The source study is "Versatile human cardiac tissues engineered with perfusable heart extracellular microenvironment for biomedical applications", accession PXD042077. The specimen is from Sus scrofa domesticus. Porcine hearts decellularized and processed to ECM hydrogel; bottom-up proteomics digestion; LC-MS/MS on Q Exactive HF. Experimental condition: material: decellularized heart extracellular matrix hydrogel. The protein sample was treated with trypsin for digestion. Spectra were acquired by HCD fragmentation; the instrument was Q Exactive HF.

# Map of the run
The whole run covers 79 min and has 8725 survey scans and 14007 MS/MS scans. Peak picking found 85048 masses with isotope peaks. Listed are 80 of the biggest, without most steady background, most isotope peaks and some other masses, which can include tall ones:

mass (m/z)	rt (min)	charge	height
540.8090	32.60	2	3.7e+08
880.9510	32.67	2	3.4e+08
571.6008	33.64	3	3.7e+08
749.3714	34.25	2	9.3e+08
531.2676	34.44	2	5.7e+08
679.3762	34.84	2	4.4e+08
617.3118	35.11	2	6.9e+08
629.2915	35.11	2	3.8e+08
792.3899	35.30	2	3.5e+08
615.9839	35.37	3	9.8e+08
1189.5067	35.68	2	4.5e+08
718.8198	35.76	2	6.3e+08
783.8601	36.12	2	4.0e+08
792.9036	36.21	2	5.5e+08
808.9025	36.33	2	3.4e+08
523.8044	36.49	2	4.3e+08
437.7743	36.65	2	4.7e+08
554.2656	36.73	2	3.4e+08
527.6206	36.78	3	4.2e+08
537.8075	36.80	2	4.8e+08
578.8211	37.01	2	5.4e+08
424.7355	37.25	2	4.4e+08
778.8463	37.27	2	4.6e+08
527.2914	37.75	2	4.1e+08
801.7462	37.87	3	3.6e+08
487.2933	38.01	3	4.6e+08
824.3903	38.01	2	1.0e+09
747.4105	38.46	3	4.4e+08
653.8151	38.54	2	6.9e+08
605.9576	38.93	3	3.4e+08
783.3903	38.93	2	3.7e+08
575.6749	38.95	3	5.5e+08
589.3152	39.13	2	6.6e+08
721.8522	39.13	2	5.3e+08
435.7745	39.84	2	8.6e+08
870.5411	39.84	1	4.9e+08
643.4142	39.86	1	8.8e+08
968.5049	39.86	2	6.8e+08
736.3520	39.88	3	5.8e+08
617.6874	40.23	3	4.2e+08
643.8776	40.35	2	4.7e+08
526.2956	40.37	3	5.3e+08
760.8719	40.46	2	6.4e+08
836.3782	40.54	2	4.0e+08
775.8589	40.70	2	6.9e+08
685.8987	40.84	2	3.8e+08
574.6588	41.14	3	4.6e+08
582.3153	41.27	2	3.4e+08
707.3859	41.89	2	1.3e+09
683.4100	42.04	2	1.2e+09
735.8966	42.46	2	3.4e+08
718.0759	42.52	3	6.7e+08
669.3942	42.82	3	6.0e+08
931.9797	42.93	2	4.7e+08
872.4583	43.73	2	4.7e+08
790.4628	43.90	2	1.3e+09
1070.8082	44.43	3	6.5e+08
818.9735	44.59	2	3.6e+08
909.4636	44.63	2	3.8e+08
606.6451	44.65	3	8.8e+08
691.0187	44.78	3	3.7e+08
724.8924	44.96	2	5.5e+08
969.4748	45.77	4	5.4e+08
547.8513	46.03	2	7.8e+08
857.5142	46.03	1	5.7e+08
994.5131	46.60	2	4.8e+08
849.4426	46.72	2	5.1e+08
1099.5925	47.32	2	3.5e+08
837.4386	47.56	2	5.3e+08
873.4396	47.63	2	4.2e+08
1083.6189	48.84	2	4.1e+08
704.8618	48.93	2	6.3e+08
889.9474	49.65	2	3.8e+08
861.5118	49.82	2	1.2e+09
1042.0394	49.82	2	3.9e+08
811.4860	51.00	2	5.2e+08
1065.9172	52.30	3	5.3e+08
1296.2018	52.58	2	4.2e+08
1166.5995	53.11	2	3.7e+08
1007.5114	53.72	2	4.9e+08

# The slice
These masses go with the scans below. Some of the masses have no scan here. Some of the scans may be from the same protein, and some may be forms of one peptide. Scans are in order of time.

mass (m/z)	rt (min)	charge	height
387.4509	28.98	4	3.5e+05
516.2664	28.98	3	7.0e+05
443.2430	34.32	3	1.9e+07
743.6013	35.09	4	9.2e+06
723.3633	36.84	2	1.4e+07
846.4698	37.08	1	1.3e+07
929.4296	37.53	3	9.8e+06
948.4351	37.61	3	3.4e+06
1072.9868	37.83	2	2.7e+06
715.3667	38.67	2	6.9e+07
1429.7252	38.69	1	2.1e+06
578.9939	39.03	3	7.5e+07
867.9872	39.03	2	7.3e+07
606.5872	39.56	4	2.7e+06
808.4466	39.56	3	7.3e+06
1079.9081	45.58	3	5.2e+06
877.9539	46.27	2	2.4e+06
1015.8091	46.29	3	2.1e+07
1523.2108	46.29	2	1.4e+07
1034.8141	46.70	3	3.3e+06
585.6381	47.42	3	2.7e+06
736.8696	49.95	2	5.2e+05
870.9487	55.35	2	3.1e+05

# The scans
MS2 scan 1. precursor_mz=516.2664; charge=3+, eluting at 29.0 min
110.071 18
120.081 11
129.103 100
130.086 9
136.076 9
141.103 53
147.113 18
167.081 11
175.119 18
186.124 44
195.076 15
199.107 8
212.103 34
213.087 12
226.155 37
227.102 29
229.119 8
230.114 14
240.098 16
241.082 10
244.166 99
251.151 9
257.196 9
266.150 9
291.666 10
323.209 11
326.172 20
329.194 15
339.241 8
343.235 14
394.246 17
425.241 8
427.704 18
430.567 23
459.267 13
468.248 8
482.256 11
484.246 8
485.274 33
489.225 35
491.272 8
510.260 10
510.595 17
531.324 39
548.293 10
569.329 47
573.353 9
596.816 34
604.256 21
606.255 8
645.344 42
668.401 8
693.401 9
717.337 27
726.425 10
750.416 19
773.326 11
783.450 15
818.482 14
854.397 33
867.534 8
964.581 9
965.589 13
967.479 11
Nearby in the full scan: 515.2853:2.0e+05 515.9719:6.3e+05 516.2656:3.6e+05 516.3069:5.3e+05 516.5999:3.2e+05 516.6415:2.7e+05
Fragment assignments: 175.119 (y1), 329.194 (y3), 489.225 (y4), 604.256 (y5), 717.337 (y6), 854.397 (y7), 427.704 (y7²⁺), 967.479 (y8), 484.246 (y8²⁺), 548.293 (y9²⁺), 596.816 (y10²⁺), 645.344 (y11²⁺), 430.567 (y11³⁺), 693.401 (b6), 240.098 (b2-H2O), 241.082 (b2-NH3), 230.114 (a2), 510.260 (precursor-H2O³⁺), 510.595 (precursor-NH3³⁺), 323.209 (internal-PPK), 339.241 (internal-PKI), 573.353 (internal-PPKIH), 110.071 (immonium H)
Top candidate: QEPPKIHLDC[Carbamidomethyl]PGR
Chance of being right: 99%
Source protein: Myosin-binding protein C, cardiac-type (A0A8D0VYE9)

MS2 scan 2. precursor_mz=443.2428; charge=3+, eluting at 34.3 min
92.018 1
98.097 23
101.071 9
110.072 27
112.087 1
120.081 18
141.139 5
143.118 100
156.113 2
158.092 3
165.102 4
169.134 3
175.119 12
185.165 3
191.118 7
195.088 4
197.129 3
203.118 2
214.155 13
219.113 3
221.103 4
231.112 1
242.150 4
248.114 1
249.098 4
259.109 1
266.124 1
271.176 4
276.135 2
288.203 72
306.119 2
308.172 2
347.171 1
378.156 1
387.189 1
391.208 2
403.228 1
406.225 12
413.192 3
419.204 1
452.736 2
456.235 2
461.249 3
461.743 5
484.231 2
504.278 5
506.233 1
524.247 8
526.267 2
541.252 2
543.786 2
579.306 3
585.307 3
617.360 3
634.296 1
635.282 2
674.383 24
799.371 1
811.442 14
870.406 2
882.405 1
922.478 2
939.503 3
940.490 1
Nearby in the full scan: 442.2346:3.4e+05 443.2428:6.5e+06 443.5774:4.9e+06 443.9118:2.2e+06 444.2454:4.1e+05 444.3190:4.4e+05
Fragment assignments: 175.119 (y1), 288.203 (y2), 403.228 (y3), 504.278 (y4), 617.360 (y5), 674.383 (y6), 811.442 (y7), 406.225 (y7²⁺), 939.503 (y8), 543.786 (y9²⁺), 579.306 (y10²⁺), 242.150 (b2), 158.092 (y1-NH3), 271.176 (y2-NH3), 922.478 (y8-NH3), 461.249 (y8-H2O²⁺), 461.743 (y8-NH3²⁺), 143.118 (a1), 214.155 (a2), 191.118 (internal-AF-CO), 195.088 (internal-HG), 219.113 (internal-AF), 266.124 (internal-QH), 276.135 (internal-FQ), 308.172 (internal-HGI), 347.171 (internal-AFQ), 387.189 (internal-GITD), 413.192 (internal-FQH), 484.231 (internal-AFQH), 101.071 (immonium Q), 110.072 (immonium H), 112.087 (immonium R-NH3), 120.081 (immonium F)
Top candidate: [Carbamidomethyl]-IAFQHGITDLR
Chance of being right: 85%
Source protein: Myosin-binding protein C, cardiac-type (A0A8D0VYE9)

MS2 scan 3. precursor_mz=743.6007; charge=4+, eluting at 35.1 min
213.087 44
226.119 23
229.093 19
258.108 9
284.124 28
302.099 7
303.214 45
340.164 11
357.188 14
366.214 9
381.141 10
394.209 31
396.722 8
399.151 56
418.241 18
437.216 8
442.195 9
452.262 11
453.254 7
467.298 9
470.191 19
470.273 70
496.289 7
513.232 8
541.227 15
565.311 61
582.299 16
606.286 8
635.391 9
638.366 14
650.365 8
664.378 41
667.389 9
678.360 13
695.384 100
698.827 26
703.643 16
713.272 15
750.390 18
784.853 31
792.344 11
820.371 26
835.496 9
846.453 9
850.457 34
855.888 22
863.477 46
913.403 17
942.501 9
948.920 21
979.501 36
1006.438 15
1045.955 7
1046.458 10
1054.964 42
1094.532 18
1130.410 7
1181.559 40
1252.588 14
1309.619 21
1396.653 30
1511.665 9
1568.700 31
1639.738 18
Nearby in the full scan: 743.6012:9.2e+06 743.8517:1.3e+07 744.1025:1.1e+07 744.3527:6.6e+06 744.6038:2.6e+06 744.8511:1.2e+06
Fragment assignments: 303.214 (y2), 418.241 (y3), 565.311 (y4), 664.378 (y5), 850.457 (y6), 979.501 (y7), 1094.532 (y8), 1181.559 (y9), 1252.588 (y10), 1309.619 (y11), 437.216 (y11³⁺), 1396.653 (y12), 698.827 (y12²⁺), 1511.665 (y13), 1568.700 (y14), 784.853 (y14²⁺), 1639.738 (y15), 820.371 (y15²⁺), 855.888 (y16²⁺), 913.403 (y17²⁺), 948.920 (y18²⁺), 1006.438 (y19²⁺), 1054.964 (y20²⁺), 703.643 (y20³⁺), 229.093 (b2), 357.188 (b3), 470.273 (b4), 638.366 (b6), 695.384 (b7), 396.722 (b8²⁺), 863.477 (b9), 1045.955 (y20-H2O²⁺), 1046.458 (y20-NH3²⁺), 340.164 (b3-NH3), 452.262 (b4-H2O), 678.360 (b7-NH3), 846.453 (b9-NH3), 667.389 (a7), 213.087 (internal-PD), 226.119 (internal-PAG), 258.108 (internal-ADA), 284.124 (internal-APD), 302.099 (internal-DAD), 394.209 (internal-PAGPA), 399.151 (internal-PDAD), 470.191 (internal-PDADA), 541.227 (internal-PDADAA)
Top candidate: [Carbamidomethyl]-GNKIPAGPAPDADAAGDSGASDEWVFDRK
Chance of being right: 70%
Source protein: Myosin-binding protein C, cardiac-type (A0A8D0VYE9), if the peptide is right

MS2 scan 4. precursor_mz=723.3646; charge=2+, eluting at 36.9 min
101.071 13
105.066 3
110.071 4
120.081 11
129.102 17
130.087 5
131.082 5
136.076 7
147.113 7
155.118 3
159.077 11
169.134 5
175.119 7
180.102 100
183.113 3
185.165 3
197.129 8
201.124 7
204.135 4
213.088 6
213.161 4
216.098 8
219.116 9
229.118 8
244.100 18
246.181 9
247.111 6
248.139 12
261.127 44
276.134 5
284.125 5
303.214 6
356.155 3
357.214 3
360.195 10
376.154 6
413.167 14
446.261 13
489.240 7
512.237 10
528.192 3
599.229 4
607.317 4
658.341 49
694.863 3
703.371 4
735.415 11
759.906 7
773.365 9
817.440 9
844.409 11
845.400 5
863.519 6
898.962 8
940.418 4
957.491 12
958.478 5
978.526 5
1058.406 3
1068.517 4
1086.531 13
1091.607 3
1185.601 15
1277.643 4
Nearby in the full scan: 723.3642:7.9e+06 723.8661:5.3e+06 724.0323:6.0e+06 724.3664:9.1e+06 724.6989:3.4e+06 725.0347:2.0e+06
Fragment assignments: 147.113 (y1), 246.181 (y2), 446.261 (y4), 658.341 (y6), 773.365 (y7), 844.409 (y8), 957.491 (y9), 1086.531 (y10), 1185.601 (y11), 261.127 (b2), 360.195 (b3), 489.240 (b4), 129.102 (y1-H2O), 130.087 (y1-NH3), 357.214 (y3-H2O), 1068.517 (y10-H2O), 197.129 (b2-CH4SO), 284.125 (internal-ADP), 376.154 (internal-M[Oxidation]VE), 413.167 (internal-PDAE), 512.237 (internal-PDAEV)
Top candidate: LM[Oxidation]VELADPDAEVK
Chance of being right: 99%
Source protein: Myosin-binding protein C, cardiac-type (A0A8D0VYE9)

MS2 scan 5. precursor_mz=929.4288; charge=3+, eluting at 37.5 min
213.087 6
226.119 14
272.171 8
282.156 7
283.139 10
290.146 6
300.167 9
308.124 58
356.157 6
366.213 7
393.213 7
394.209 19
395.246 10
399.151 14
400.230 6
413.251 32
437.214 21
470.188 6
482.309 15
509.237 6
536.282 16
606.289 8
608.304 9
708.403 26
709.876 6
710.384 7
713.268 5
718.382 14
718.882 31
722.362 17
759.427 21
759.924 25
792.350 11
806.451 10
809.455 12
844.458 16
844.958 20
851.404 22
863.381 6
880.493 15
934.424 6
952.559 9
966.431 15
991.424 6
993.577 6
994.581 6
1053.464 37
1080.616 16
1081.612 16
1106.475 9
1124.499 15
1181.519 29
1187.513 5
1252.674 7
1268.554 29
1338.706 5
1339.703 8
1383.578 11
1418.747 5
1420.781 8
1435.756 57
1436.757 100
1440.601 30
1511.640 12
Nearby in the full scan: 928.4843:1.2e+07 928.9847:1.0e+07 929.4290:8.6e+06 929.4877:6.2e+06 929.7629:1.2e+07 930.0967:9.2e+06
Fragment assignments: 290.146 (y2), 437.214 (y3), 536.282 (y4), 722.362 (y5), 851.404 (y6), 966.431 (y7), 1053.464 (y8), 1124.499 (y9), 1181.519 (y10), 1268.554 (y11), 1383.578 (y12), 1440.601 (y13), 1511.640 (y14), 1187.513 (y24²⁺), 300.167 (b3), 413.251 (b4), 806.451 (b9), 282.156 (b3-H2O), 283.139 (b3-NH3), 718.382 (b8-NH3), 272.171 (a3), 226.119 (internal-PAG), 394.209 (internal-PAGPA), 399.151 (internal-PDAD), 470.188 (internal-PDADA)
Top candidate: GNKIPAGPAPDADAAGDSGASDEWVFDR
Chance of being right: 99%
Source protein: Myosin-binding protein C, cardiac-type (A0A8D0VYE9)

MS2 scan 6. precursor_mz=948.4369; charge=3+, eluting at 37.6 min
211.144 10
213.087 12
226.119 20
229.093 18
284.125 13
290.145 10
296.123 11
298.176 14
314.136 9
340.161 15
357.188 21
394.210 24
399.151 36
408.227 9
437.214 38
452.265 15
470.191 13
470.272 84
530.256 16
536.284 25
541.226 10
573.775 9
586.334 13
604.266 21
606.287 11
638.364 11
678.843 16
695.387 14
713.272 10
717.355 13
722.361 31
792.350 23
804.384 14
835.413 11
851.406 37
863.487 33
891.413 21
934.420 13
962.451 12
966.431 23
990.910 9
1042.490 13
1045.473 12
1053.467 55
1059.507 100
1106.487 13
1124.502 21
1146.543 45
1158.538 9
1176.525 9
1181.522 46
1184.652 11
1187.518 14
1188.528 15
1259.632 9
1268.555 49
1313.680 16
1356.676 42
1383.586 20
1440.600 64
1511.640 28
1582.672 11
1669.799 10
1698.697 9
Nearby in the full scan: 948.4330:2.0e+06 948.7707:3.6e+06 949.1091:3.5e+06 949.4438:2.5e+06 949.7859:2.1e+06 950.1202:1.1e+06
Against scan 5, this peptide measures about 57.02 Da heavier. Shared peaks include scan 5's y8, y9, y10, y11, y12, y13, y14 and y24²⁺. Moved by the same mass: that scan's b3 to 357.188, b4 to 470.272.
Fragment assignments: 290.145 (y2), 437.214 (y3), 536.284 (y4), 722.361 (y5), 851.406 (y6), 966.431 (y7), 1053.467 (y8), 1124.502 (y9), 1181.522 (y10), 1268.555 (y11), 1383.586 (y12), 1440.600 (y13), 1511.640 (y14), 1582.672 (y15), 990.910 (y19²⁺), 1187.518 (y24²⁺), 229.093 (b2), 357.188 (b3), 470.272 (b4), 638.364 (b6), 695.387 (b7), 1106.487 (y9-H2O), 340.161 (b3-NH3), 452.265 (b4-H2O), 211.144 (internal-IP), 213.087 (internal-PD), 226.119 (internal-PAG), 284.125 (internal-APD), 394.210 (internal-PAGPA), 399.151 (internal-PDAD), 470.191 (internal-PDADA), 541.226 (internal-PDADAA)
Top candidate: [Carbamidomethyl]-GNKIPAGPAPDADAAGDSGASDEWVFDR
Chance of being right: 75%
Source protein: Myosin-binding protein C, cardiac-type (A0A8D0VYE9), if the peptide is right

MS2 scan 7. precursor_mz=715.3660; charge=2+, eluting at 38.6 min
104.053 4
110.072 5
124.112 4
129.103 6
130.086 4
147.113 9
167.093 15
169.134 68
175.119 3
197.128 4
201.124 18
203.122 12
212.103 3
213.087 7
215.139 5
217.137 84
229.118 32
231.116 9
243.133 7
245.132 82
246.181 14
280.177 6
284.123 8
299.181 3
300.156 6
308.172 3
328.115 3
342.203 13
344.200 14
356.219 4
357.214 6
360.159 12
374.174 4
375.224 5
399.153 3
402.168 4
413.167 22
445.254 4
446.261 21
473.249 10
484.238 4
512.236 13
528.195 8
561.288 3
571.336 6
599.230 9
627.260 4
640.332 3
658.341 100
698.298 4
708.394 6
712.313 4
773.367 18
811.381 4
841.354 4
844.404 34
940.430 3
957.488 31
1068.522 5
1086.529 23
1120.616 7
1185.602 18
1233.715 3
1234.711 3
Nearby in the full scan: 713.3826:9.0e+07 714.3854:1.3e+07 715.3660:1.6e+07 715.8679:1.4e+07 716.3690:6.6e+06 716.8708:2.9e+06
Compared with scan 4, the neutral mass is about 16.00 Da lighter. Recurring here: scan 4's y2, y4, y6, y7, y8, y9, y10 and y11. Moved by the same mass: scan 4's b2 to 245.132, b3 to 344.200.
Fragment assignments: 147.113 (y1), 246.181 (y2), 375.224 (y3), 446.261 (y4), 561.288 (y5), 658.341 (y6), 773.367 (y7), 844.404 (y8), 957.488 (y9), 1086.529 (y10), 1185.602 (y11), 245.132 (b2), 344.200 (b3), 129.103 (y1-H2O), 130.086 (y1-NH3), 357.214 (y3-H2O), 640.332 (y6-H2O), 1068.522 (y10-H2O), 217.137 (a2), 201.124 (internal-VE-CO), 203.122 (internal-MV-CO), 213.087 (internal-DP), 215.139 (internal-EL-CO), 229.118 (internal-VE), 231.116 (internal-MV), 243.133 (internal-EL), 284.123 (internal-ADP), 300.156 (internal-LAD), 328.115 (internal-DPD), 342.203 (internal-VEL), 360.159 (internal-MVE), 399.153 (internal-ADPD), 413.167 (internal-PDAE), 512.236 (internal-PDAEV), 104.053 (immonium M)
Top candidate: LMVELADPDAEVK
Chance of being right: 99%
Source protein: Myosin-binding protein C, cardiac-type (A0A8D0VYE9)

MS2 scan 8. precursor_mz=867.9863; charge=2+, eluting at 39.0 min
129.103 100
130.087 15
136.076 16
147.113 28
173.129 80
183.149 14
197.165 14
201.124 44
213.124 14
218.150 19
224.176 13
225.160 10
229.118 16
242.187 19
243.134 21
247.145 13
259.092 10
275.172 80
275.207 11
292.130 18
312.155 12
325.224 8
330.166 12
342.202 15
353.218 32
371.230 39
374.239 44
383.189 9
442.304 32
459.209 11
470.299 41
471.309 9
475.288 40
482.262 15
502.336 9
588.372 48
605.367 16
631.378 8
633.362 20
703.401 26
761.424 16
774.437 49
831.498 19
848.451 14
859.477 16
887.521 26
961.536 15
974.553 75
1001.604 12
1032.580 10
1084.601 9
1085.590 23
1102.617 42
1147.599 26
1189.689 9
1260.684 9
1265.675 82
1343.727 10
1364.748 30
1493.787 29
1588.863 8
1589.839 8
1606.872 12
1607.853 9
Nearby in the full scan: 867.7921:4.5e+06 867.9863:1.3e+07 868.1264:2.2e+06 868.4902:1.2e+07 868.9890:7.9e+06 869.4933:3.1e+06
Fragment assignments: 147.113 (y1), 218.150 (y2), 275.172 (y3), 374.239 (y4), 475.288 (y5), 588.372 (y6), 703.401 (y7), 774.437 (y8), 887.521 (y9), 974.553 (y10), 1102.617 (y11), 1265.675 (y12), 1364.748 (y13), 1493.787 (y14), 1606.872 (y15), 242.187 (b2), 371.230 (b3), 470.299 (b4), 633.362 (b5), 761.424 (b6), 848.451 (b7), 961.536 (b8), 1032.580 (b9), 1147.599 (b10), 1260.684 (b11), 1588.863 (b15), 129.103 (y1-H2O), 130.087 (y1-NH3), 201.124 (y2-NH3), 1084.601 (y11-H2O), 1085.590 (y11-NH3), 1589.839 (y15-NH3), 224.176 (b2-H2O), 225.160 (b2-NH3), 353.218 (b3-H2O), 1343.727 (b12-H2O), 442.304 (a4), 605.367 (a5), 859.477 (precursor-NH3²⁺), 229.118 (internal-EV), 243.134 (internal-LE), 292.130 (internal-YQ), 312.155 (internal-DLT-H2O), 330.166 (internal-DLT), 342.202 (internal-LEV), 136.076 (immonium Y)
Top candidate: KLEVYQSIADLTVGAK
Chance of being right: 99%
Source protein: Myosin-binding protein C, cardiac-type (A0A8D0VYE9)

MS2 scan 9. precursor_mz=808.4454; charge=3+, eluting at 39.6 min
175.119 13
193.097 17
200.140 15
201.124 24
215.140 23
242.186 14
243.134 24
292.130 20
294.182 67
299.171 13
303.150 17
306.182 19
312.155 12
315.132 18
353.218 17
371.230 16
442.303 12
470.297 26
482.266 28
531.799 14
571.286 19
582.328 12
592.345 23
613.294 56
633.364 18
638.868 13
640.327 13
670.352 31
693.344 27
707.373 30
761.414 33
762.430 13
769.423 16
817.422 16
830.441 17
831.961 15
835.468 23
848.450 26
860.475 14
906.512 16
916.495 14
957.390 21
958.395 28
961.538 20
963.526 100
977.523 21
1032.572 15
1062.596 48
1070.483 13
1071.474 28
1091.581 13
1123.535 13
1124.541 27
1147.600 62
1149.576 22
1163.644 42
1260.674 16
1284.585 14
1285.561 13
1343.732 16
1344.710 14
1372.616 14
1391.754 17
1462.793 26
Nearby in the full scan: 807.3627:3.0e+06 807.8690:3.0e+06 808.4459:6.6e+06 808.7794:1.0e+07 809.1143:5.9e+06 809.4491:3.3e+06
Relative to scan 8, this peptide measures about 688.36 Da heavier. Recurring here: scan 8's b4, b5, b6, b7, b8, b9, b10 and b11. Moved by the same mass: scan 8's y1 to 835.468 (y7 here), y2 to 906.512 (y8 here), y3 to 963.526 (y9 here), y4 to 1062.596 (y10 here), y5 to 1163.644 (y11 here).
Fragment assignments: 294.182 (y2), 592.345 (y5), 707.373 (y6), 835.468 (y7), 906.512 (y8), 963.526 (y9), 482.266 (y9²⁺), 1062.596 (y10), 531.799 (y10²⁺), 1163.644 (y11), 582.328 (y11²⁺), 638.868 (y12²⁺), 1391.754 (y13), 1462.793 (y14), 831.961 (y16²⁺), 977.523 (y18²⁺), 1091.581 (y20²⁺), 242.186 (b2), 371.230 (b3), 470.297 (b4), 633.364 (b5), 761.414 (b6), 848.450 (b7), 961.538 (b8), 1032.572 (b9), 1147.600 (b10), 1260.674 (b11), 916.495 (b17²⁺), 353.218 (b3-H2O), 830.441 (b7-H2O), 1343.732 (b12-H2O), 1344.710 (b12-NH3), 442.303 (a4), 200.140 (internal-AK), 201.124 (internal-SI), 215.140 (internal-LT), 243.134 (internal-LE), 292.130 (internal-YQ), 299.171 (internal-QAV), 315.132 (internal-DQA)
Top candidate: KLEVYQSIADLTVGAKDQAVFK
Chance of being right: 99%
Source protein: Myosin-binding protein C, cardiac-type (A0A8D0VYE9)

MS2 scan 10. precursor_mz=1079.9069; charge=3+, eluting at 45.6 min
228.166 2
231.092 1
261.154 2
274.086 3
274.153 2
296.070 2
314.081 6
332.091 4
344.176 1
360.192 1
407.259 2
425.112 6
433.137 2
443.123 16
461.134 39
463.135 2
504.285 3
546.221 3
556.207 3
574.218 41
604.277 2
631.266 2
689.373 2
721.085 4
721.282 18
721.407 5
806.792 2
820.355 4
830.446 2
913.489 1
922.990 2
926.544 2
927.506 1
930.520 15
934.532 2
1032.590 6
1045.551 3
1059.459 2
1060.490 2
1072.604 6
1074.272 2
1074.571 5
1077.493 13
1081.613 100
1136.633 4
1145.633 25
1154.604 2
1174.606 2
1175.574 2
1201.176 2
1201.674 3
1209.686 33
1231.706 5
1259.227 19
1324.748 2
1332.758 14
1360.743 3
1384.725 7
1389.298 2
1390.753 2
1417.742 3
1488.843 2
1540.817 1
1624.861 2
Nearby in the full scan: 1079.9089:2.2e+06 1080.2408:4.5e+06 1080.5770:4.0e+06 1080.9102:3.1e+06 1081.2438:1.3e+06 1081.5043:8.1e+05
Fragment assignments: 360.192 (y3), 689.373 (y6), 930.520 (y8), 1045.551 (y9), 1174.606 (y10), 1384.725 (y12), 1540.817 (y13), 934.532 (y16²⁺), 1032.590 (y18²⁺), 1145.633 (y20²⁺), 1209.686 (y21²⁺), 1259.227 (y22²⁺), 1332.758 (y23²⁺), 1389.298 (y24²⁺), 332.091 (b3), 461.134 (b4), 574.218 (b5), 721.282 (b6), 820.355 (b7), 1077.493 (b9), 927.506 (b16²⁺), 1154.604 (b20²⁺), 913.489 (y8-NH3), 1624.861 (y14-NH3), 1072.604 (y19-NH3²⁺), 1136.633 (y20-H2O²⁺), 1201.176 (y21-NH3²⁺), 314.081 (b3-H2O), 443.123 (b4-H2O), 556.207 (b5-H2O), 433.137 (a4), 546.221 (a5), 504.285 (internal-FVKE), 1201.674 (y21-NH3²⁺ 13C)
Top candidate: C[Pyro-carbamidomethyl]STELFVKEPPVLITRPLEDQLVMVGQR
Chance of being right: 70%
Source protein: Myosin-binding protein C, cardiac-type (A0A8D0VYE9), if the peptide is right

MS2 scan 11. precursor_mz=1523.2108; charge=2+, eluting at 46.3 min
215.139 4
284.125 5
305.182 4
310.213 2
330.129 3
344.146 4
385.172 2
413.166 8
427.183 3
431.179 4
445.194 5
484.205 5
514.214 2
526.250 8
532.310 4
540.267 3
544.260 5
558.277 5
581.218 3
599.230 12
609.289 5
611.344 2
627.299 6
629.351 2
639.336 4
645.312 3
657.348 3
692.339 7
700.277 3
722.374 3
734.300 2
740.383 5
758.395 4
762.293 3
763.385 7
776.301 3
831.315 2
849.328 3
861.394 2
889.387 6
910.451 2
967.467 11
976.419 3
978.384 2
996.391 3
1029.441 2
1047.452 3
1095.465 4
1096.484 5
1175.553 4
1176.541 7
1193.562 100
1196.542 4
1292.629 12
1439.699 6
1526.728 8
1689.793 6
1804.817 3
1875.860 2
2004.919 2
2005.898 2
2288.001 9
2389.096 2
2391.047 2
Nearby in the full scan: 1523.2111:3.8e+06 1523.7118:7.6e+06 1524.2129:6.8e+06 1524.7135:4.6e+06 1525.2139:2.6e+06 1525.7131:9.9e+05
Fragment assignments: 305.182 (y3), 532.310 (y5), 692.339 (y6), 763.385 (y7), 910.451 (y8), 967.467 (y9), 1193.562 (y11), 1292.629 (y12), 1439.699 (y13), 1526.728 (y14), 1689.793 (y15), 1804.817 (y16), 1875.860 (y17), 2004.919 (y18), 2288.001 (y21), 215.139 (b2), 558.277 (b5), 657.348 (b6), 758.395 (b7), 1175.553 (y11-H2O), 1176.541 (y11-NH3), 310.213 (b3-H2O), 540.267 (b5-H2O), 639.336 (b6-H2O), 740.383 (b7-H2O), 629.351 (a6), 284.125 (internal-PAD), 330.129 (internal-DDV), 344.146 (internal-IDD), 385.172 (internal-TPAD), 413.166 (internal-PADE), 431.179 (internal-DDVT), 445.194 (internal-TIDD), 484.205 (internal-PADEA), 599.230 (internal-PADEAD)
Top candidate: LTIDDVTPADEADYSFVPEGFAC[Carbamidomethyl]NLSAK
Chance of being right: 99%
Source protein: Myosin-binding protein C, cardiac-type (A0A8D0VYE9)

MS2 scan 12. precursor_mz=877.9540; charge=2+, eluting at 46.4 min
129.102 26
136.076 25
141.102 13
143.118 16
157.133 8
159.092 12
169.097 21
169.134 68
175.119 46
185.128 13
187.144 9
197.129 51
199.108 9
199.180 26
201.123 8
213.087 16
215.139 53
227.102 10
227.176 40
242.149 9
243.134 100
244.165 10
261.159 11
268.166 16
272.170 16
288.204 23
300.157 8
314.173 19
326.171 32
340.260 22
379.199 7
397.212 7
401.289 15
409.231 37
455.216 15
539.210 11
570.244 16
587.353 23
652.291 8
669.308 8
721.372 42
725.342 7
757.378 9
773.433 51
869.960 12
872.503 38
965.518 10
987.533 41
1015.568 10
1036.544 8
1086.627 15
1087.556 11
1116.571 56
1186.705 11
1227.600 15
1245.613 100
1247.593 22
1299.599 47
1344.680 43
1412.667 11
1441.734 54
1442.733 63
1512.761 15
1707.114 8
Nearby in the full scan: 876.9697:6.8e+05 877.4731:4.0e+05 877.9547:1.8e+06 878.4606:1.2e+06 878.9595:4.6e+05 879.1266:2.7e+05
Fragment assignments: 175.119 (y1), 288.204 (y2), 401.289 (y3), 587.353 (y4), 773.433 (y5), 872.503 (y6), 987.533 (y7), 1116.571 (y8), 1245.613 (y9), 1344.680 (y10), 1441.734 (y11), 721.372 (y11²⁺), 1512.761 (y12), 243.134 (b2), 314.173 (b3), 1227.600 (y9-H2O), 215.139 (a2), 141.102 (internal-AP-CO), 169.097 (internal-AP), 169.134 (internal-PV-CO), 197.129 (internal-PV), 199.180 (internal-IL-CO), 227.176 (internal-IL), 268.166 (internal-APV), 300.157 (internal-E[Carbamidomethyl]I), 326.171 (internal-PVE), 397.212 (internal-EAPV), 455.216 (internal-PVEE), 570.244 (internal-PVEED), 669.308 (internal-PVEEDV), 159.092 (immonium W), 1442.733 (y11 13C)
Top candidate: LEAPVEEDVWE[Carbamidomethyl]ILR
Chance of being right: 90%
Source protein: Myosin-binding protein C, cardiac-type (A0A8D0VYE9)

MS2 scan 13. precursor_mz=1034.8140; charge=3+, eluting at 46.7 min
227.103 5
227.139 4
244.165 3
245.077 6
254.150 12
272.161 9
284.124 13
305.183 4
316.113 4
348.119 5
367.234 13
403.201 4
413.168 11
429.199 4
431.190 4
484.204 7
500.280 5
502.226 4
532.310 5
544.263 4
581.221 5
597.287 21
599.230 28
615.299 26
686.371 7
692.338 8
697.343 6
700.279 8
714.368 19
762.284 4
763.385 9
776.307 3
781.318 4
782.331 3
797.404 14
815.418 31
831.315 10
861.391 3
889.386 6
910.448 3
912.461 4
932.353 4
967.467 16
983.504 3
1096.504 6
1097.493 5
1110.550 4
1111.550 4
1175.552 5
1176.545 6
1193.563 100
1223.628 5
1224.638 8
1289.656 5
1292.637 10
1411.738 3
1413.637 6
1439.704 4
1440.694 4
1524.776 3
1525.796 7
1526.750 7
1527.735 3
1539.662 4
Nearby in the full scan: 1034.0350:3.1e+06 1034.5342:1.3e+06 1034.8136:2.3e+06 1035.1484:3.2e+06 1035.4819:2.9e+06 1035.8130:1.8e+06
Against scan 11, this peptide measures about 57.01 Da heavier. The peaks in common include scan 11's y6, y7, y8, y9, y11, y12, y13 and y14. Moved by the same mass: scan 11's b2 to 272.161, b5 to 615.299, b6 to 714.368, b7 to 815.418.
Fragment assignments: 305.183 (y3), 532.310 (y5), 692.338 (y6), 763.385 (y7), 910.448 (y8), 967.467 (y9), 1096.504 (y10), 1193.563 (y11), 597.287 (y11²⁺), 1292.637 (y12), 1439.704 (y13), 1526.750 (y14), 272.161 (b2), 500.280 (b4), 615.299 (b5), 714.368 (b6), 815.418 (b7), 912.461 (b8), 983.504 (b9), 1413.637 (b13), 1175.552 (y11-H2O), 1176.545 (y11-NH3), 254.150 (b2-H2O), 367.234 (b3-H2O), 797.404 (b7-H2O), 244.165 (a2), 686.371 (a6), 227.103 (internal-PE), 245.077 (internal-DE), 284.124 (internal-PAD), 316.113 (internal-ADE), 413.168 (internal-PADE), 431.190 (internal-PEGF), 484.204 (internal-PADEA), 599.230 (internal-PADEAD)
Top candidate: [Carbamidomethyl]-LTIDDVTPADEADYSFVPEGFAC[Carbamidomethyl]NLSAK
Chance of being right: 75%
Source protein: Myosin-binding protein C, cardiac-type (A0A8D0VYE9), if the peptide is right

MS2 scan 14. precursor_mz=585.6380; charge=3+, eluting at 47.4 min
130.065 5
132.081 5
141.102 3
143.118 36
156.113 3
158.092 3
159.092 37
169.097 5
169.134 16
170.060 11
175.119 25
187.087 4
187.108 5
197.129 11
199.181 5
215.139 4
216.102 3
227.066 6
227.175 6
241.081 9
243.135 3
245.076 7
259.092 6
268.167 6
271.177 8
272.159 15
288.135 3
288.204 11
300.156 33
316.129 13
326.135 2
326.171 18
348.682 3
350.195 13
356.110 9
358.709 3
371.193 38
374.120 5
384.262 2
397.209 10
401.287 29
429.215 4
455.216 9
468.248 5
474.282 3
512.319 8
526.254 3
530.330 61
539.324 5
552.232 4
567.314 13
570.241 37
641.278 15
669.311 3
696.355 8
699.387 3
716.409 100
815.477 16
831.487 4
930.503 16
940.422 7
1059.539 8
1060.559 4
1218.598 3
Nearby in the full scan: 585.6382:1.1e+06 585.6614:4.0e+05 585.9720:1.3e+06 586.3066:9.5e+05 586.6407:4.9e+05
The same neutral mass as scan 12, in a different charge state. A modification may sit on another residue here, which would move the fragments between the two sites. The peaks in common include scan 12's y1, y2 and y3.
Fragment assignments: 175.119 (y1), 288.204 (y2), 401.287 (y3), 530.330 (y4), 716.409 (y5), 358.709 (y5²⁺), 815.477 (y6), 930.503 (y7), 1059.539 (y8), 300.156 (b2), 371.193 (b3), 468.248 (b4), 567.314 (b5), 696.355 (b6), 940.422 (b8), 158.092 (y1-NH3), 271.177 (y2-NH3), 384.262 (y3-NH3), 512.319 (y4-H2O), 699.387 (y5-NH3), 350.195 (y5-NH3²⁺), 143.118 (a1), 272.159 (a2), 141.102 (internal-AP-CO), 169.097 (internal-AP), 169.134 (internal-PV-CO), 197.129 (internal-PV), 199.181 (internal-IL-CO), 215.139 (internal-EI-CO), 227.066 (internal-ED-H2O), 227.175 (internal-IL), 241.081 (internal-EE-H2O), 243.135 (internal-EI), 245.076 (internal-ED), 259.092 (internal-EE), 268.167 (internal-APV), 288.135 (internal-WE-CO), 316.129 (internal-WE), 326.171 (internal-PVE), 356.110 (internal-EED-H2O), 374.120 (internal-EED), 397.209 (internal-EAPV), 429.215 (internal-WEI), 455.216 (internal-PVEE), 570.241 (internal-PVEED), 669.311 (internal-PVEEDV), 159.092 (immonium W)
Top candidate: [Carbamidomethyl]-LEAPVEEDVWEILR
Chance of being right: 75%
Source protein: Myosin-binding protein C, cardiac-type (A0A8D0VYE9), if the peptide is right

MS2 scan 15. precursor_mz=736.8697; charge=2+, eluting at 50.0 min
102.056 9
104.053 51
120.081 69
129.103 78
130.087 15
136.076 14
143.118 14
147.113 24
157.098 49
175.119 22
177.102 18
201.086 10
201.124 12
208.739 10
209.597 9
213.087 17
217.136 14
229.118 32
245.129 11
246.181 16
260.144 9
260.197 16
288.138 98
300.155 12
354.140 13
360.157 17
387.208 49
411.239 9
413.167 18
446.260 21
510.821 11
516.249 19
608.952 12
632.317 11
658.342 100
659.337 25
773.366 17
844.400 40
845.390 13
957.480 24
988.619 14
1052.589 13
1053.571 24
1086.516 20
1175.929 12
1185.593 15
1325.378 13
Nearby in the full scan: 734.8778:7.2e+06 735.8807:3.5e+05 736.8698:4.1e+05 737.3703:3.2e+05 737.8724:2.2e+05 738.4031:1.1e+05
Relative to scan 7, the neutral mass is about 43.01 Da heavier. The peaks in common include scan 7's y2, y4, y6, y7, y8, y9, y10 and y11. Shifted by that mass: that scan's b2 to 288.138, b3 to 387.208.
Fragment assignments: 147.113 (y1), 246.181 (y2), 446.260 (y4), 658.342 (y6), 773.366 (y7), 844.400 (y8), 957.480 (y9), 1086.516 (y10), 1185.593 (y11), 157.098 (b1), 288.138 (b2), 387.208 (b3), 516.249 (b4), 130.087 (y1-NH3), 129.103 (a1), 260.144 (a2), 201.086 (internal-AE), 201.124 (internal-VE-CO), 213.087 (internal-DP), 229.118 (internal-VE), 300.155 (internal-LAD), 360.157 (internal-MVE), 413.167 (internal-PDAE), 102.056 (immonium E), 104.053 (immonium M)
Top candidate: [Carbamyl]-LMVELADPDAEVK
Chance of being right: 90%
Source protein: Myosin-binding protein C, cardiac-type (A0A8D0VYE9)

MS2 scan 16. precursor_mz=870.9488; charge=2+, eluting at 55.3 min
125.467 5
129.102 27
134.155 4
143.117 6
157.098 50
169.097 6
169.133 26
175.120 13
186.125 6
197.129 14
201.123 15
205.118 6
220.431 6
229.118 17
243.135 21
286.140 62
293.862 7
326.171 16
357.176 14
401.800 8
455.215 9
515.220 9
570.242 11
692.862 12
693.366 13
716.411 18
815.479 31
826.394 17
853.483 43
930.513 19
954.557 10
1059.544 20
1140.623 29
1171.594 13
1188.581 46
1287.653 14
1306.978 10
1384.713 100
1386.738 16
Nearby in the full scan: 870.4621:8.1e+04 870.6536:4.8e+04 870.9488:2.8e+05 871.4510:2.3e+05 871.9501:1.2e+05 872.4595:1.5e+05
Fragment assignments: 175.120 (y1), 716.411 (y5), 815.479 (y6), 930.513 (y7), 1059.544 (y8), 1188.581 (y9), 1287.653 (y10), 1384.713 (y11), 692.862 (y11²⁺), 157.098 (b1), 286.140 (b2), 357.176 (b3), 129.102 (a1), 169.097 (internal-AP), 169.133 (internal-PV-CO), 197.129 (internal-PV), 201.123 (internal-VE-CO), 229.118 (internal-VE), 243.135 (internal-EI), 326.171 (internal-PVE), 455.215 (internal-PVEE), 570.242 (internal-PVEED), 693.366 (y11²⁺ 13C)
Top candidate: [Carbamyl]-LEAPVEEDVWEILR
Chance of being right: 85%
Source protein: Myosin-binding protein C, cardiac-type (A0A8D0VYE9)

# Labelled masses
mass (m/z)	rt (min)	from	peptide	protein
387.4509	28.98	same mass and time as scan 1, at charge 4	QEPPKIHLDC[Carbamidomethyl]PGR	Myosin-binding protein C, cardiac-type (A0A8D0VYE9)
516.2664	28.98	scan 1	QEPPKIHLDC[Carbamidomethyl]PGR	Myosin-binding protein C, cardiac-type (A0A8D0VYE9)
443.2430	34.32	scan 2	[Carbamidomethyl]-IAFQHGITDLR	Myosin-binding protein C, cardiac-type (A0A8D0VYE9)
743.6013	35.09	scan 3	[Carbamidomethyl]-GNKIPAGPAPDADAAGDSGASDEWVFDRK (uncertain)	Myosin-binding protein C, cardiac-type (A0A8D0VYE9), if the peptide is right
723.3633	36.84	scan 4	LM[Oxidation]VELADPDAEVK	Myosin-binding protein C, cardiac-type (A0A8D0VYE9)
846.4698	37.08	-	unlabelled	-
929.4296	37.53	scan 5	GNKIPAGPAPDADAAGDSGASDEWVFDR	Myosin-binding protein C, cardiac-type (A0A8D0VYE9)
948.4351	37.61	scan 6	[Carbamidomethyl]-GNKIPAGPAPDADAAGDSGASDEWVFDR (uncertain)	Myosin-binding protein C, cardiac-type (A0A8D0VYE9), if the peptide is right
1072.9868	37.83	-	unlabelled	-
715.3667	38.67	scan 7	LMVELADPDAEVK	Myosin-binding protein C, cardiac-type (A0A8D0VYE9)
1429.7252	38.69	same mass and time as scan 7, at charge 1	LMVELADPDAEVK	Myosin-binding protein C, cardiac-type (A0A8D0VYE9)
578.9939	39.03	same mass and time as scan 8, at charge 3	KLEVYQSIADLTVGAK	Myosin-binding protein C, cardiac-type (A0A8D0VYE9)
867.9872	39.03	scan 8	KLEVYQSIADLTVGAK	Myosin-binding protein C, cardiac-type (A0A8D0VYE9)
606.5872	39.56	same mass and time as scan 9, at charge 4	KLEVYQSIADLTVGAKDQAVFK	Myosin-binding protein C, cardiac-type (A0A8D0VYE9)
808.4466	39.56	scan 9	KLEVYQSIADLTVGAKDQAVFK	Myosin-binding protein C, cardiac-type (A0A8D0VYE9)
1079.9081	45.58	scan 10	C[Pyro-carbamidomethyl]STELFVKEPPVLITRPLEDQLVMVGQR (uncertain)	Myosin-binding protein C, cardiac-type (A0A8D0VYE9), if the peptide is right
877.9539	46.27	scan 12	LEAPVEEDVWE[Carbamidomethyl]ILR	Myosin-binding protein C, cardiac-type (A0A8D0VYE9)
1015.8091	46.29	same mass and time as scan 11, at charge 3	LTIDDVTPADEADYSFVPEGFAC[Carbamidomethyl]NLSAK	Myosin-binding protein C, cardiac-type (A0A8D0VYE9)
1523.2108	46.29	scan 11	LTIDDVTPADEADYSFVPEGFAC[Carbamidomethyl]NLSAK	Myosin-binding protein C, cardiac-type (A0A8D0VYE9)
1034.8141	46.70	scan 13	[Carbamidomethyl]-LTIDDVTPADEADYSFVPEGFAC[Carbamidomethyl]NLSAK (uncertain)	Myosin-binding protein C, cardiac-type (A0A8D0VYE9), if the peptide is right
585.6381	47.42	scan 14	[Carbamidomethyl]-LEAPVEEDVWEILR (uncertain)	Myosin-binding protein C, cardiac-type (A0A8D0VYE9), if the peptide is right
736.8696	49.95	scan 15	[Carbamyl]-LMVELADPDAEVK	Myosin-binding protein C, cardiac-type (A0A8D0VYE9)
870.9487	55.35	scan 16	[Carbamyl]-LEAPVEEDVWEILR	Myosin-binding protein C, cardiac-type (A0A8D0VYE9)

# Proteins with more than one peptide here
- Scans 1, 2, 4, 5, 7, 8, 9, 11, 12, 15 and 16: 8 peptides of Myosin-binding protein C, cardiac-type (A0A8D0VYE9). These scans cover residues 384-397, 407-417, 454-466, 696-717, 753-780, 822-834 and 870-897 of its 1457 residues. Scans 3, 6, 10, 13 and 14 may belong here too.